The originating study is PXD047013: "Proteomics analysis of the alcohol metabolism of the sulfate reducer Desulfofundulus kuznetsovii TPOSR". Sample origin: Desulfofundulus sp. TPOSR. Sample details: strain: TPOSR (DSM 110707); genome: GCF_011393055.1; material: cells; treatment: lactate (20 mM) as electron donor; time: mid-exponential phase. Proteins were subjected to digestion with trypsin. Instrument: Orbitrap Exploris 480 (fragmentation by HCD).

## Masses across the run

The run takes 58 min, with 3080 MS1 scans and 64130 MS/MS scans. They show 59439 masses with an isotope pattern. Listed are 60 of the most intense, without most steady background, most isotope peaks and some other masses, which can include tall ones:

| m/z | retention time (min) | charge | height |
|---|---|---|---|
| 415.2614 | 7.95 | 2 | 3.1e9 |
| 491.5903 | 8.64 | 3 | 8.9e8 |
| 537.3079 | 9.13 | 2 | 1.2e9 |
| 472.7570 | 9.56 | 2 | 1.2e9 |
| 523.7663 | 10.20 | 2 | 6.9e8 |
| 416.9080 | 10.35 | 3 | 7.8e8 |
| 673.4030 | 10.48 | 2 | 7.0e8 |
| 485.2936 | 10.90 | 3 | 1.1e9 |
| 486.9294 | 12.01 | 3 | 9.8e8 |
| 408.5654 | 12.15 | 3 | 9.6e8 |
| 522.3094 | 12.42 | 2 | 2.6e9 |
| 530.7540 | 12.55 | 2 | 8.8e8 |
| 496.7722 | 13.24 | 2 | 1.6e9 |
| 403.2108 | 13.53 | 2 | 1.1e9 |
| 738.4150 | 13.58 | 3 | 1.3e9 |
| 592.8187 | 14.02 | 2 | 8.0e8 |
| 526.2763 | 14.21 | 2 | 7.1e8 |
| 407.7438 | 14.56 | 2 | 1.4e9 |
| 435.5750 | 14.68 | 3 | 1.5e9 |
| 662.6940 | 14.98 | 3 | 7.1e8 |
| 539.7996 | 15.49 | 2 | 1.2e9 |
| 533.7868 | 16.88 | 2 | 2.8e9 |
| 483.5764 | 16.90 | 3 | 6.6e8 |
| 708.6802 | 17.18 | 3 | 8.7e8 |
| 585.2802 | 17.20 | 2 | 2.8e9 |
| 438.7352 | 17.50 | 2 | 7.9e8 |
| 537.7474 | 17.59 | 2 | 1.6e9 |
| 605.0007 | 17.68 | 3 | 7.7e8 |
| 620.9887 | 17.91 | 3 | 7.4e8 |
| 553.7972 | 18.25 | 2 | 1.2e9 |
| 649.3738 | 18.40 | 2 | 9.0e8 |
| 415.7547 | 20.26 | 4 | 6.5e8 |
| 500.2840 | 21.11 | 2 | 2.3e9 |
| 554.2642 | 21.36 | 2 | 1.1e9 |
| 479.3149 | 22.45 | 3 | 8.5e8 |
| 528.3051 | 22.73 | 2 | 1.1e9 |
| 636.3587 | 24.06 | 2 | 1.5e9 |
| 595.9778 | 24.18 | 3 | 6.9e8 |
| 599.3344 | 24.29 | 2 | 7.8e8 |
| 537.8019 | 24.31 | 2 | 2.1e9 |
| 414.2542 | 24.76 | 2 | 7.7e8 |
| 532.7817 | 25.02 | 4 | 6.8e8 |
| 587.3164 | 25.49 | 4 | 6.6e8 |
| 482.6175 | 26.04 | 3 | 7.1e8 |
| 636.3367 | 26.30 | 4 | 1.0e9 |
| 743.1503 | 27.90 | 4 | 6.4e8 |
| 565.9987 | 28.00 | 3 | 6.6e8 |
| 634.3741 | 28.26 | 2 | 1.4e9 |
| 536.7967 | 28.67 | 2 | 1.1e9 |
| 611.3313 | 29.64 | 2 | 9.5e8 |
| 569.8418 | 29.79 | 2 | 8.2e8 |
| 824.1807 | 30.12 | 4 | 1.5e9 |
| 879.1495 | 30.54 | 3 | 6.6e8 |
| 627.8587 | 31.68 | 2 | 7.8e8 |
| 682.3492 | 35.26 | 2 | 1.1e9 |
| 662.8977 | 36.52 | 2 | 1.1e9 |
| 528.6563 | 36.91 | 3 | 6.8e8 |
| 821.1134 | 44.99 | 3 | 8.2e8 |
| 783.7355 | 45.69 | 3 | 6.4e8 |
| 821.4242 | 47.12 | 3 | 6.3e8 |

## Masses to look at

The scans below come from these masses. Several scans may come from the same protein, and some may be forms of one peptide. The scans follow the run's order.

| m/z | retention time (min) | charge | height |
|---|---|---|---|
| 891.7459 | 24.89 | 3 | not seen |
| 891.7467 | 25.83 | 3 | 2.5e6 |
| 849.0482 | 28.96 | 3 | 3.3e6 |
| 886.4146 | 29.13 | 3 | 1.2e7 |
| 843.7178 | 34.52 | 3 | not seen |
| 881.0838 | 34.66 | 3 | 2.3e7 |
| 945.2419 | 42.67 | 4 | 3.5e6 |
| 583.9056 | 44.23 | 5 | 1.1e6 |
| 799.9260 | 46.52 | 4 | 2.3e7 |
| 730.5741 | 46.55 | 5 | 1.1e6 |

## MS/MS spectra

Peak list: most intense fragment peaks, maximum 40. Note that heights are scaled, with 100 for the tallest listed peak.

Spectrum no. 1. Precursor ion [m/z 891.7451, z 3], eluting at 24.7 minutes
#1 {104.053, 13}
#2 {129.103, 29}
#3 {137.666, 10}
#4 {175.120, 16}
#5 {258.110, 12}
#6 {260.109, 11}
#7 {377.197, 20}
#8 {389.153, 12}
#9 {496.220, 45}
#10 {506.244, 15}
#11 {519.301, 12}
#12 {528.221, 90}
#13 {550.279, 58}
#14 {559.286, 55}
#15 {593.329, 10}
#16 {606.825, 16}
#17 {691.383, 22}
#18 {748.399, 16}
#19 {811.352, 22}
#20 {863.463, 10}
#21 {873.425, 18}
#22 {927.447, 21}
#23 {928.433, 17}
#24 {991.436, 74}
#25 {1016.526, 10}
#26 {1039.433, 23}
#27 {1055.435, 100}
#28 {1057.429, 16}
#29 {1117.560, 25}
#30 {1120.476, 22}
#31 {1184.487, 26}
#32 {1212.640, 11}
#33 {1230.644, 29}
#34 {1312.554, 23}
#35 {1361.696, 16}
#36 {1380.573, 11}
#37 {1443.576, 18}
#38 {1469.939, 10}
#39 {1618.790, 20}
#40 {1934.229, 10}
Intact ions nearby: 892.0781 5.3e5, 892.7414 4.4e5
Assignments: 175.120 y1; 377.197 y3; 506.244 y4; 811.352 y7; 1055.435 y9; 528.221 y9^2; 1184.487 y10; 1312.554 y11; 1443.576 y12; 519.301 b5; 691.383 b7; 748.399 b8; 1016.526 b11; 1117.560 b12; 559.286 b12^2; 1230.644 b13; 1361.696 b14; 1618.790 b16; 991.436 y9-CH4SO; 496.220 y9-CH4SO^2; 1120.476 y10-CH4SO; 550.279 b12-H2O^2; 1212.640 b13-H2O; 606.825 b13-H2O^2; 258.110 int(QE); 260.109 int(MQ); 389.153 int(MQE); 104.053 Imm-M
Peptide: KAFTATAGPGNTLMQEPM[Oxidation]SM[Oxidation]AEAMR, 0.99

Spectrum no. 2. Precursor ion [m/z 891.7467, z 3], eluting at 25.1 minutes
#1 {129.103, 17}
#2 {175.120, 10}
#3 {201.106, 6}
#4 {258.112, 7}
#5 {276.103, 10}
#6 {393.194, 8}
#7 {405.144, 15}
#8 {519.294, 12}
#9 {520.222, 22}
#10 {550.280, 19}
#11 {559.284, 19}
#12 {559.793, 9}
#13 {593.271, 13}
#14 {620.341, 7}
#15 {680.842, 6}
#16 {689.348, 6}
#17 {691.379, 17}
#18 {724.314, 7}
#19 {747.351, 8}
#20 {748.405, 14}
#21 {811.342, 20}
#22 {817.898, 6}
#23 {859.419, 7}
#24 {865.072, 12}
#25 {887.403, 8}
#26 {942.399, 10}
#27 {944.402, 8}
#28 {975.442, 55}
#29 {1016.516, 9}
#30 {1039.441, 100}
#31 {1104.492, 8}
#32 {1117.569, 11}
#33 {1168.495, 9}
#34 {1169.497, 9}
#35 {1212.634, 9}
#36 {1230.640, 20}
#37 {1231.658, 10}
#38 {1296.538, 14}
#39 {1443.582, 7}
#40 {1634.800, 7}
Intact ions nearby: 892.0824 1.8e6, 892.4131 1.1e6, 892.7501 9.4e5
The same precursor as scan 1 and at about the same time. A modification may sit on another residue here, which would move the fragments between the two sites. The peaks in common include scan 1's b8, b11, b12, b12^2, b13, y1, y7 and y12.
Assignments: 175.120 y1; 393.194 y3; 593.271 y5; 724.314 y6; 811.342 y7; 942.399 y8; 1039.441 y9; 520.222 y9^2; 1168.495 y10; 1296.538 y11; 1443.582 y12; 519.294 b5; 620.341 b6; 691.379 b7; 748.405 b8; 1016.516 b11; 1117.569 b12; 559.284 b12^2; 1230.640 b13; 689.348 b14^2; 1634.800 b16; 817.898 b16^2; 975.442 b19^2; 747.351 y7-CH4SO; 1104.492 y21-H2O^2; 550.280 b12-H2O^2; 1212.634 b13-H2O; 680.842 b14-NH3^2; 276.103 int(M[Oxidation]Q); 405.144 int(M[Oxidation]QE); 1169.497 y10 iso1
Peptide: KAFTATAGPGNTLM[Oxidation]QEPMSMAEAM[Oxidation]R, 0.99

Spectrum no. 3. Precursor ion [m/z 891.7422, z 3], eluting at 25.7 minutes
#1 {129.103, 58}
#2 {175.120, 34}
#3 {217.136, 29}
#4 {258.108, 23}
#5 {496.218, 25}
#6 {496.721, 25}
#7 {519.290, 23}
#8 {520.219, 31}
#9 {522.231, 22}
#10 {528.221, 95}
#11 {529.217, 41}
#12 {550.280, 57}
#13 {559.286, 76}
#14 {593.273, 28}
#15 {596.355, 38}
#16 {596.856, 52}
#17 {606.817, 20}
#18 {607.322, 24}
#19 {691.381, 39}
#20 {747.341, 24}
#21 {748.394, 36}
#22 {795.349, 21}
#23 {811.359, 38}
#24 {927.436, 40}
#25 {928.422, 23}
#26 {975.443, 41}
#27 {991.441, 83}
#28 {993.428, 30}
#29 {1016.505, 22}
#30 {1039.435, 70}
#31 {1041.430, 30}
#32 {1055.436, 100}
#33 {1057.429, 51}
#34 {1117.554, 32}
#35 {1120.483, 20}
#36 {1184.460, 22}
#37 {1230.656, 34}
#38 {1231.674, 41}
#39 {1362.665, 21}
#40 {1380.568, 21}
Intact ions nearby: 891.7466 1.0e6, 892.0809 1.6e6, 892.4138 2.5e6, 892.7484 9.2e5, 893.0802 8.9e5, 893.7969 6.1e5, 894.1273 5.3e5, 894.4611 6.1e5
Same precursor as scan 1. A modification may sit on another residue here, which would move the fragments between the two sites. The peaks in common include that scan's b11, b12, b12^2, b13, y1, y7, y9 and y9^2.
Assignments: 175.120 y1; 522.231 y4; 593.273 y5; 811.359 y7; 1055.436 y9; 528.221 y9^2; 1184.460 y10; 519.290 b5; 691.381 b7; 748.394 b8; 1016.505 b11; 1117.554 b12; 559.286 b12^2; 1230.656 b13; 975.443 b19^2; 747.341 y7-CH4SO; 991.441 y9-CH4SO; 496.218 y9-CH4SO^2; 1120.483 y10-CH4SO; 550.280 b12-H2O^2; 606.817 b13-H2O^2; 607.322 b13-NH3^2; 258.108 int(QE); 496.721 y9-CH4SO^2 iso1
Peptide: KAFTATAGPGNTLMQEPM[Oxidation]SMAEAM[Oxidation]R, 0.70; KAFTATAGPGNTLMQEPMSM[Oxidation]AEAM[Oxidation]R, 0.10; KAFTATAGPGNTLM[Oxidation]QEPMSMAEAM[Oxidation]R, 0.10
The fragments leave the site open.

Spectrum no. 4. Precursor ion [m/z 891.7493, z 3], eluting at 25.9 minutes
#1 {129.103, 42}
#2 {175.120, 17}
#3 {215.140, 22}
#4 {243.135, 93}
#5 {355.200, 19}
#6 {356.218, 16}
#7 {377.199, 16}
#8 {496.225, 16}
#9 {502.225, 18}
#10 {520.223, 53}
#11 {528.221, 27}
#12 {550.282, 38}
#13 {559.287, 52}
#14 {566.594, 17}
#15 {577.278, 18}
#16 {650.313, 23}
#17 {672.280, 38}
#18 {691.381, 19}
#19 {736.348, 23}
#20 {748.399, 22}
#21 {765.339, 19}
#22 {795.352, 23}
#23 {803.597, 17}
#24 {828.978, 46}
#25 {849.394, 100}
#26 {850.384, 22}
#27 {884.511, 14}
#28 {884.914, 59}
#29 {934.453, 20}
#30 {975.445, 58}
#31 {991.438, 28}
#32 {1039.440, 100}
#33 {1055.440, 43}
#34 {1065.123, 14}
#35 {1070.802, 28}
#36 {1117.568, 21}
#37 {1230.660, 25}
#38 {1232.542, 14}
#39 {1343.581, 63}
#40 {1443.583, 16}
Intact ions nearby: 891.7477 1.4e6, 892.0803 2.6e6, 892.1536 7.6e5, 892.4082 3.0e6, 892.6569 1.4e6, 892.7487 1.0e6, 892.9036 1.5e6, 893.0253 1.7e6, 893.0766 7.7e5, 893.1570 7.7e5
The same precursor as scan 2. A modification may sit on another residue here, which would move the fragments between the two sites. Shared peaks include scan 2's b8, b12, b12^2, b13, y1, y9, y9^2 and y12.
Assignments: 175.120 y1; 377.199 y3; 577.278 y5; 795.352 y7; 1039.440 y9; 520.223 y9^2; 1443.583 y12; 691.381 b7; 748.399 b8; 1117.568 b12; 559.287 b12^2; 1230.660 b13; 975.445 y9-CH4SO; 1232.542 y11-CH4SO; 550.282 b12-H2O^2
Peptide: KAFTATAGPGNTLM[Oxidation]QEPM[Oxidation]SMAEAMR, 0.80

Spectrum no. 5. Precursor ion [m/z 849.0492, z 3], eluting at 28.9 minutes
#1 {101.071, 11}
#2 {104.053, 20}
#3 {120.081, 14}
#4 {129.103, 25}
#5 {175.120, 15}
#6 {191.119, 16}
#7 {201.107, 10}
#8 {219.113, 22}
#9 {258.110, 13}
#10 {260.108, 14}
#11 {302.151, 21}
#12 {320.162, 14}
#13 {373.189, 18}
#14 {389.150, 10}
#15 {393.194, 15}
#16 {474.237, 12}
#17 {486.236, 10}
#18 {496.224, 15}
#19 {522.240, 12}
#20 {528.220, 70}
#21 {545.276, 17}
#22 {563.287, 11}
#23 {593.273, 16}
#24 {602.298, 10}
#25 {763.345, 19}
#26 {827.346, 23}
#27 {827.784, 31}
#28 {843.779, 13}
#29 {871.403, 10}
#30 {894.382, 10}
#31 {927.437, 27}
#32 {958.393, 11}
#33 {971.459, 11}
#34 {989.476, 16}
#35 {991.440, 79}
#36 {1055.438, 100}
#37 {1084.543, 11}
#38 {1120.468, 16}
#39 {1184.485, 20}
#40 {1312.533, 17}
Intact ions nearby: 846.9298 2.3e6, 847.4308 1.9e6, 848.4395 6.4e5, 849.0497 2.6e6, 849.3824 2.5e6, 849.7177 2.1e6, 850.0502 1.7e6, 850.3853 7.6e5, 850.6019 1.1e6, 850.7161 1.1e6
Against scan 1, this peptide measures about 128.09 Da lighter. Recurring here: that scan's y1, y9, y9^2, y10 and y11. Moved by the same mass: scan 1's b7 to 563.287 (b6 here), b12 to 989.476 (b11 here).
Assignments: 175.120 y1; 393.194 y3; 522.240 y4; 593.273 y5; 827.346 y7; 958.393 y8; 1055.438 y9; 528.220 y9^2; 1184.485 y10; 1312.533 y11; 219.113 b2; 320.162 b3; 563.287 b6; 989.476 b11; 763.345 y7-CH4SO; 894.382 y8-CH4SO; 991.440 y9-CH4SO; 496.224 y9-CH4SO^2; 201.107 b2-H2O; 302.151 b3-H2O; 373.189 b4-H2O; 474.237 b5-H2O; 545.276 b6-H2O; 602.298 b7-H2O; 871.403 b10-NH3; 971.459 b11-H2O; 1084.543 b12-H2O; 191.119 a2; 258.110 int(QE); 260.108 int(MQ); 389.150 int(MQE); 101.071 Imm-Q; 104.053 Imm-M; 120.081 Imm-F
Peptide: AFTATAGPGNTLMQEPMSM[Oxidation]AEAM[Oxidation]R, 0.95

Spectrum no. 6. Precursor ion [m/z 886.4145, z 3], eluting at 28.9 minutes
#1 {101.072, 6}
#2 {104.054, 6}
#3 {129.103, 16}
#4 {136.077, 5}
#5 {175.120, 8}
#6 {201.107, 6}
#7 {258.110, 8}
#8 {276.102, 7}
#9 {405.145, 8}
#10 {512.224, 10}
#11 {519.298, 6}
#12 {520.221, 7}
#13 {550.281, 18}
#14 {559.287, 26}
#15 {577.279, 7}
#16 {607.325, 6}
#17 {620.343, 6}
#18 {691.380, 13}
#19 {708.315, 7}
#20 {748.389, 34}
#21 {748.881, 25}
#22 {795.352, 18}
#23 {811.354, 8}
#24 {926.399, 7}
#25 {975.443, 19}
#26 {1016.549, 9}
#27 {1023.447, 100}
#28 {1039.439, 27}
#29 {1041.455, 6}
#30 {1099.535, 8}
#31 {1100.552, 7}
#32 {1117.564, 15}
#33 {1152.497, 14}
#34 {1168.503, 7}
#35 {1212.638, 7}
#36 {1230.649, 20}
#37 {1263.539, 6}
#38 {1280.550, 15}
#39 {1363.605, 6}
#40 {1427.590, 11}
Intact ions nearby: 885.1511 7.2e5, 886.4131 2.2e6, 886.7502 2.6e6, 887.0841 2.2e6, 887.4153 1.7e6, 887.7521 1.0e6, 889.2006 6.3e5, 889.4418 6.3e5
Compared with scan 1, the neutral mass is about 15.99 Da lighter. The peaks in common include that scan's b5, b7, b8, b12, b12^2, b13 and y1. Shifted by that mass: that scan's y7 to 795.352, y12 to 1427.590.
Assignments: 175.120 y1; 577.279 y5; 708.315 y6; 795.352 y7; 926.399 y8; 1023.447 y9; 512.224 y9^2; 1152.497 y10; 1280.550 y11; 1427.590 y12; 519.298 b5; 620.343 b6; 691.380 b7; 748.389 b8; 1117.564 b12; 559.287 b12^2; 1230.649 b13; 975.443 b19^2; 1263.539 y11-NH3; 1099.535 b12-H2O; 1100.552 b12-NH3; 550.281 b12-H2O^2; 1212.638 b13-H2O; 607.325 b13-NH3^2; 258.110 int(QE); 276.102 int(M[Oxidation]Q); 405.145 int(M[Oxidation]QE); 101.072 Imm-Q; 104.054 Imm-M
Peptide: KAFTATAGPGNTLM[Oxidation]QEPMSMAEAMR, 0.99

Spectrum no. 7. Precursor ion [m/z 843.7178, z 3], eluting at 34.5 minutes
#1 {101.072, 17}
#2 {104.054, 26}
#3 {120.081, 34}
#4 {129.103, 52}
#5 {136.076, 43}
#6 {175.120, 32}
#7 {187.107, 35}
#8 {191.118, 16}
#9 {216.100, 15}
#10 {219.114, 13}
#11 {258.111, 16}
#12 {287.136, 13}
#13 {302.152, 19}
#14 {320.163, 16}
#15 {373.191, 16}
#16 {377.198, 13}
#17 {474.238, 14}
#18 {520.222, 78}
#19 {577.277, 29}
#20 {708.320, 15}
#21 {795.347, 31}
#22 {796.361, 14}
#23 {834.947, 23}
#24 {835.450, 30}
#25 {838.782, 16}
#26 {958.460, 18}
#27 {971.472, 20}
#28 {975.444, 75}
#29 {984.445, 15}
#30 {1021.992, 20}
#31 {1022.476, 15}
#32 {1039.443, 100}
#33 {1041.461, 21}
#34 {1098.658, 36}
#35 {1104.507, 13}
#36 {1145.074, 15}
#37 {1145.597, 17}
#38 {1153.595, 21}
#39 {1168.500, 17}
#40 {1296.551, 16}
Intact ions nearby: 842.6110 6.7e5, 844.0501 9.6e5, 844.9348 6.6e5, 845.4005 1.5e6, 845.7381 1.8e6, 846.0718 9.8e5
Against scan 5, the neutral mass is about 15.99 Da lighter. The peaks in common include that scan's b2, b3 and y1. Moved by the same mass, divided by the ion's charge: that scan's y3 to 377.198, y5 to 577.277, y9 to 1039.443, y9^2 to 520.222, y10 to 1168.500.
Assignments: 175.120 y1; 377.198 y3; 577.277 y5; 708.320 y6; 795.347 y7; 1039.443 y9; 520.222 y9^2; 1168.500 y10; 1296.551 y11; 219.114 b2; 320.163 b3; 975.444 y9-CH4SO; 302.152 b3-H2O; 373.191 b4-H2O; 474.238 b5-H2O; 971.472 b11-H2O; 191.118 a2; 216.100 int(NT); 258.111 int(QE); 101.072 Imm-Q; 104.054 Imm-M; 120.081 Imm-F
Peptide: AFTATAGPGNTLMQEPM[Oxidation]SMAEAMR, 0.90

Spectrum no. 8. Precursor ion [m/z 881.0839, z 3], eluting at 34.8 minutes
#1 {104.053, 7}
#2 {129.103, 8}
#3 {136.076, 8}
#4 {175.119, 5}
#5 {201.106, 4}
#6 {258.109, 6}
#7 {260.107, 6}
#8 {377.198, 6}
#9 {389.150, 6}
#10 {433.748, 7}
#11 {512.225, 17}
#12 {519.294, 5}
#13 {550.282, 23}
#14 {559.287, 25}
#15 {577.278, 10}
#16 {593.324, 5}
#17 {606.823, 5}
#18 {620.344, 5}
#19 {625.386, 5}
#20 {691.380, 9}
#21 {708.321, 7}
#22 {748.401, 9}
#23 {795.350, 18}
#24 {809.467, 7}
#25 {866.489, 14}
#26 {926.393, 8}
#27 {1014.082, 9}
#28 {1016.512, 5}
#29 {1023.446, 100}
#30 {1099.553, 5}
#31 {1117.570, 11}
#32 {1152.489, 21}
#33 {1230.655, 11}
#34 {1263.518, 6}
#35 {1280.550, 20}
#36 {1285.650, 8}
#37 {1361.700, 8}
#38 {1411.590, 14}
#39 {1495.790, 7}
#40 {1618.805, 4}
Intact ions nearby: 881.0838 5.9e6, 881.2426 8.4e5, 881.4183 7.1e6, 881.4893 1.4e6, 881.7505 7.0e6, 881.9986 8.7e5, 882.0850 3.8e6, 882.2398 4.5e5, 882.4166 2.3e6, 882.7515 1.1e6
Compared with scan 6, the neutral mass is about 15.99 Da lighter. Shared peaks include that scan's y5, y6, y7, y8, y9, y9^2, y10 and y11. Moved by the same mass: that scan's y12 to 1411.590.
Assignments: 175.119 y1; 377.198 y3; 577.278 y5; 708.321 y6; 795.350 y7; 926.393 y8; 1023.446 y9; 512.225 y9^2; 1152.489 y10; 1280.550 y11; 1411.590 y12; 519.294 b5; 620.344 b6; 691.380 b7; 748.401 b8; 1016.512 b11; 1117.570 b12; 559.287 b12^2; 1230.655 b13; 1361.700 b14; 1618.805 b16; 1263.518 y11-NH3; 1099.553 b12-H2O; 550.282 b12-H2O^2; 606.823 b13-H2O^2; 258.109 int(QE); 260.107 int(MQ); 389.150 int(MQE); 104.053 Imm-M
Peptide: KAFTATAGPGNTLMQEPMSMAEAMR, 0.99
Likely co-fragmented peptide: MVELLDRGEELPIPIKGQVIYYVGPSPAKPGR/4 at m/z 881.24, with 809.467 y8; 866.489 y9; 1285.650 b11; 1495.790 b13

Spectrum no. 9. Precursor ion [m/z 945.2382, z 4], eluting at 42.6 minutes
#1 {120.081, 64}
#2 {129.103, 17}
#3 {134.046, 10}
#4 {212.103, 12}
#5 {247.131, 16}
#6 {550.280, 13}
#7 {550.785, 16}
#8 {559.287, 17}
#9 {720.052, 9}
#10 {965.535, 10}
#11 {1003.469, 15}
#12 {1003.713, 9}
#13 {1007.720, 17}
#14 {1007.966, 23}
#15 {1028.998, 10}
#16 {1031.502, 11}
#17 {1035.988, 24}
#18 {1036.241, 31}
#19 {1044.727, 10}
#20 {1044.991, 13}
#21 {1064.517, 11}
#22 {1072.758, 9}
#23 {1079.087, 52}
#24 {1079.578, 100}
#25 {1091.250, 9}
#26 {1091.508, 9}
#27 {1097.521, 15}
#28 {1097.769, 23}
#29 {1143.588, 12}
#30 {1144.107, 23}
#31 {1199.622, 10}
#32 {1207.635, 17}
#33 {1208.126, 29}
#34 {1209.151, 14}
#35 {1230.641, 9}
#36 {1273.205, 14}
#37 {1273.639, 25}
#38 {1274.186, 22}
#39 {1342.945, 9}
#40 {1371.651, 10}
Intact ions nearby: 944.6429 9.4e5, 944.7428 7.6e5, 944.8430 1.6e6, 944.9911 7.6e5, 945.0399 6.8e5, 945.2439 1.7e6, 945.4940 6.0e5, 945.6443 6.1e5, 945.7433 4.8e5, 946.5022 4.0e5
Assignments: 1079.087 y19^2; 1143.588 y20^2; 1208.126 y21^2; 1273.639 y22^2; 559.287 b12^2; 1230.641 b13; 1199.622 y21-NH3^2; 550.280 b12-H2O^2; 212.103 int(GPG); 120.081 Imm-F; 550.785 b12-H2O^2 iso1
Peptide: KAFTATAGPGNTLMQ[Deamidated]EPMSMAEAMRLPTVVVIQQR via the M+2 peak, 0.25; KAFTATAGPGNTLMQEPMSMAEAMRLPTVVVIQ[Deamidated]QR via the M+2 peak, 0.15; KAFTATAGPGNTLMQEPMSMAEAMRLPTVVVIQQ[Deamidated]R via the M+2 peak, 0.10; KAFTATAGPGNTLMQEPMSMAEAMRLPTVVVIQQR via the M+3 peak, 0.10
The extra dalton could be deamidation or an isotope peak.

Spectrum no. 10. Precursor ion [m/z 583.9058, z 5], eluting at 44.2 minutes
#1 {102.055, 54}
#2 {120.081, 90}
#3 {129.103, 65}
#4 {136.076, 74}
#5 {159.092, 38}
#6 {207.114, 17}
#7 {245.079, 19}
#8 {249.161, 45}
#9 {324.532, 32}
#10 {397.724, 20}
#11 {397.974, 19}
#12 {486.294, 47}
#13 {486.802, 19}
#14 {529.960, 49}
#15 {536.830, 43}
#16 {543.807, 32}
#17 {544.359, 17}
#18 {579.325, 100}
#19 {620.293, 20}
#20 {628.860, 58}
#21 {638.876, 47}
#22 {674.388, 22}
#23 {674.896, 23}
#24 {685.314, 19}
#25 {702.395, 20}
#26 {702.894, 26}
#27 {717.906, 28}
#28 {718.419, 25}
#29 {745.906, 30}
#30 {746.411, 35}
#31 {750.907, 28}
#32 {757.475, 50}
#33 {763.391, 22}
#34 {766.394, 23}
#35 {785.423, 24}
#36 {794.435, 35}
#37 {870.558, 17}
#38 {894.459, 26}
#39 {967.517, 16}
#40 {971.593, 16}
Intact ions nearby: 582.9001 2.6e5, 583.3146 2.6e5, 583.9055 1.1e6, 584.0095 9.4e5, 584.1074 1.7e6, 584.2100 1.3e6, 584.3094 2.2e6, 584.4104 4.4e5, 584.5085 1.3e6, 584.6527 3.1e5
Assignments: none made
Peptide: no reliable match

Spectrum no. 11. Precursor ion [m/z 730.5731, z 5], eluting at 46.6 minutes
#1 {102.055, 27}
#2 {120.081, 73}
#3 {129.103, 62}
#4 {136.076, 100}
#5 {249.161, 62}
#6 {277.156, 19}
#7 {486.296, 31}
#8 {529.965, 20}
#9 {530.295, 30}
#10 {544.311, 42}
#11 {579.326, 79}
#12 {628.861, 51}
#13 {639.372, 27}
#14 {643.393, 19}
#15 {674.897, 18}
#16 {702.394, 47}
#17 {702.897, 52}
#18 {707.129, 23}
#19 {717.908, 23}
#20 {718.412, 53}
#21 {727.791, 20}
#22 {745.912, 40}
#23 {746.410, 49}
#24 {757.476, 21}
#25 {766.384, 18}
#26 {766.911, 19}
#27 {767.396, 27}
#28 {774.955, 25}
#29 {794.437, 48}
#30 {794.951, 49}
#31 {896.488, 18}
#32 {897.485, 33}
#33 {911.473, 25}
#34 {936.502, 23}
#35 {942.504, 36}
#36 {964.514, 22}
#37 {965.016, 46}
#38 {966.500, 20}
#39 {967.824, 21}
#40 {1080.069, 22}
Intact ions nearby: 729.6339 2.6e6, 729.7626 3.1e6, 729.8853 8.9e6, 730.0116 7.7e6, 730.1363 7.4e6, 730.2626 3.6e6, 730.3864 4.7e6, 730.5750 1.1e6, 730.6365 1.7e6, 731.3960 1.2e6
Assignments: 544.311 y4; 643.393 y5; 965.016 y17^2; 102.055 Imm-E; 120.081 Imm-F
Peptide: AFTATAGPGNTLMQEPMSMAEAMRLPTVVVIQQR via the M+2 peak, 0.30; AFTATAGPGN[Deamidated]TLMQEPMSMAEAMRLPTVVVIQQR via the M+1 peak, 0.10
The extra dalton could be deamidation or an isotope peak.

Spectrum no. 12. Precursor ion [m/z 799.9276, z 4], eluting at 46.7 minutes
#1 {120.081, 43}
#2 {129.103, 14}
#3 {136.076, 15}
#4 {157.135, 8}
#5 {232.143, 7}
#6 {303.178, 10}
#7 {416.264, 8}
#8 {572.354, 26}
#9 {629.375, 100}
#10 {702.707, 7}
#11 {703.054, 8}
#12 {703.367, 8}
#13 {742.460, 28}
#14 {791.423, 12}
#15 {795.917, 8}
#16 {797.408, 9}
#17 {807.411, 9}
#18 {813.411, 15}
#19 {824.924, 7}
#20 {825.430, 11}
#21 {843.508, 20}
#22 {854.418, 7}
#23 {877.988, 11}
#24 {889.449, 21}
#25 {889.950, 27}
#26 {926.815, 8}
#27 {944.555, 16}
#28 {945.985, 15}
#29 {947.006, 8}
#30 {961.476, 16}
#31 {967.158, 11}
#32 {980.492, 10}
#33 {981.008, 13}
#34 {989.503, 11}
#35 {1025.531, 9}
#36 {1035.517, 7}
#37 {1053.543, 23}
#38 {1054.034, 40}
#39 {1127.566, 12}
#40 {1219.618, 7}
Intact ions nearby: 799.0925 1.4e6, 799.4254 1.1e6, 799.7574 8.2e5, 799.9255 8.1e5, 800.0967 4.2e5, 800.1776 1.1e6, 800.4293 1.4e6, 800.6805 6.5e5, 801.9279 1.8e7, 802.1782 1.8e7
Assignments: none made
Peptide: no confident match

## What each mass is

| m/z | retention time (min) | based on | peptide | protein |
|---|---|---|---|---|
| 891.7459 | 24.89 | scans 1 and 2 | KAFTATAGPGNTLMQEPM[Oxidation]SM[Oxidation]AEAMR | 2-oxoglutarate ferredoxin oxidoreductase subunit alpha (A0A1M6HUB1) |
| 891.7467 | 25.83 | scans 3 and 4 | KAFTATAGPGNTLM[Oxidation]QEPM[Oxidation]SMAEAMR (uncertain) | 2-oxoglutarate ferredoxin oxidoreductase subunit alpha (A0A1M6HUB1), if the peptide is right |
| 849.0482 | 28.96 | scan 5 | AFTATAGPGNTLMQEPMSM[Oxidation]AEAM[Oxidation]R | 2-oxoglutarate ferredoxin oxidoreductase subunit alpha (A0A1M6HUB1) |
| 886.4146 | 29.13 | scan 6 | KAFTATAGPGNTLM[Oxidation]QEPMSMAEAMR | 2-oxoglutarate ferredoxin oxidoreductase subunit alpha (A0A1M6HUB1) |
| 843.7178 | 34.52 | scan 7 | AFTATAGPGNTLMQEPM[Oxidation]SMAEAMR | 2-oxoglutarate ferredoxin oxidoreductase subunit alpha (A0A1M6HUB1) |
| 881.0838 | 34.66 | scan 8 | KAFTATAGPGNTLMQEPMSMAEAMR | 2-oxoglutarate ferredoxin oxidoreductase subunit alpha (A0A1M6HUB1) |
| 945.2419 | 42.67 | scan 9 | KAFTATAGPGNTLMQ[Deamidated]EPMSMAEAMRLPTVVVIQQR via the M+2 peak (only a guess) | 2-oxoglutarate ferredoxin oxidoreductase subunit alpha (A0A1M6HUB1), if the peptide is right |
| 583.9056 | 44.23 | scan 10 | unknown | - |
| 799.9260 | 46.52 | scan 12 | unknown | - |
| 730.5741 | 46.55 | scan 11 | AFTATAGPGNTLMQEPMSMAEAMRLPTVVVIQQR via the M+2 peak (only a guess) | 2-oxoglutarate ferredoxin oxidoreductase subunit alpha (A0A1M6HUB1), if the peptide is right |

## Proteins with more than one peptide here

- Scans 1, 2, 3, 5, 6, 7 and 8: 2 peptides of 2-oxoglutarate ferredoxin oxidoreductase subunit alpha (SAMN02745219_02100, A0A1M6HUB1, Desulfofundulus thermosubterraneus). These scans cover residues 80-104 of its 362 residues. Scans 4, 9 and 11 may belong here too.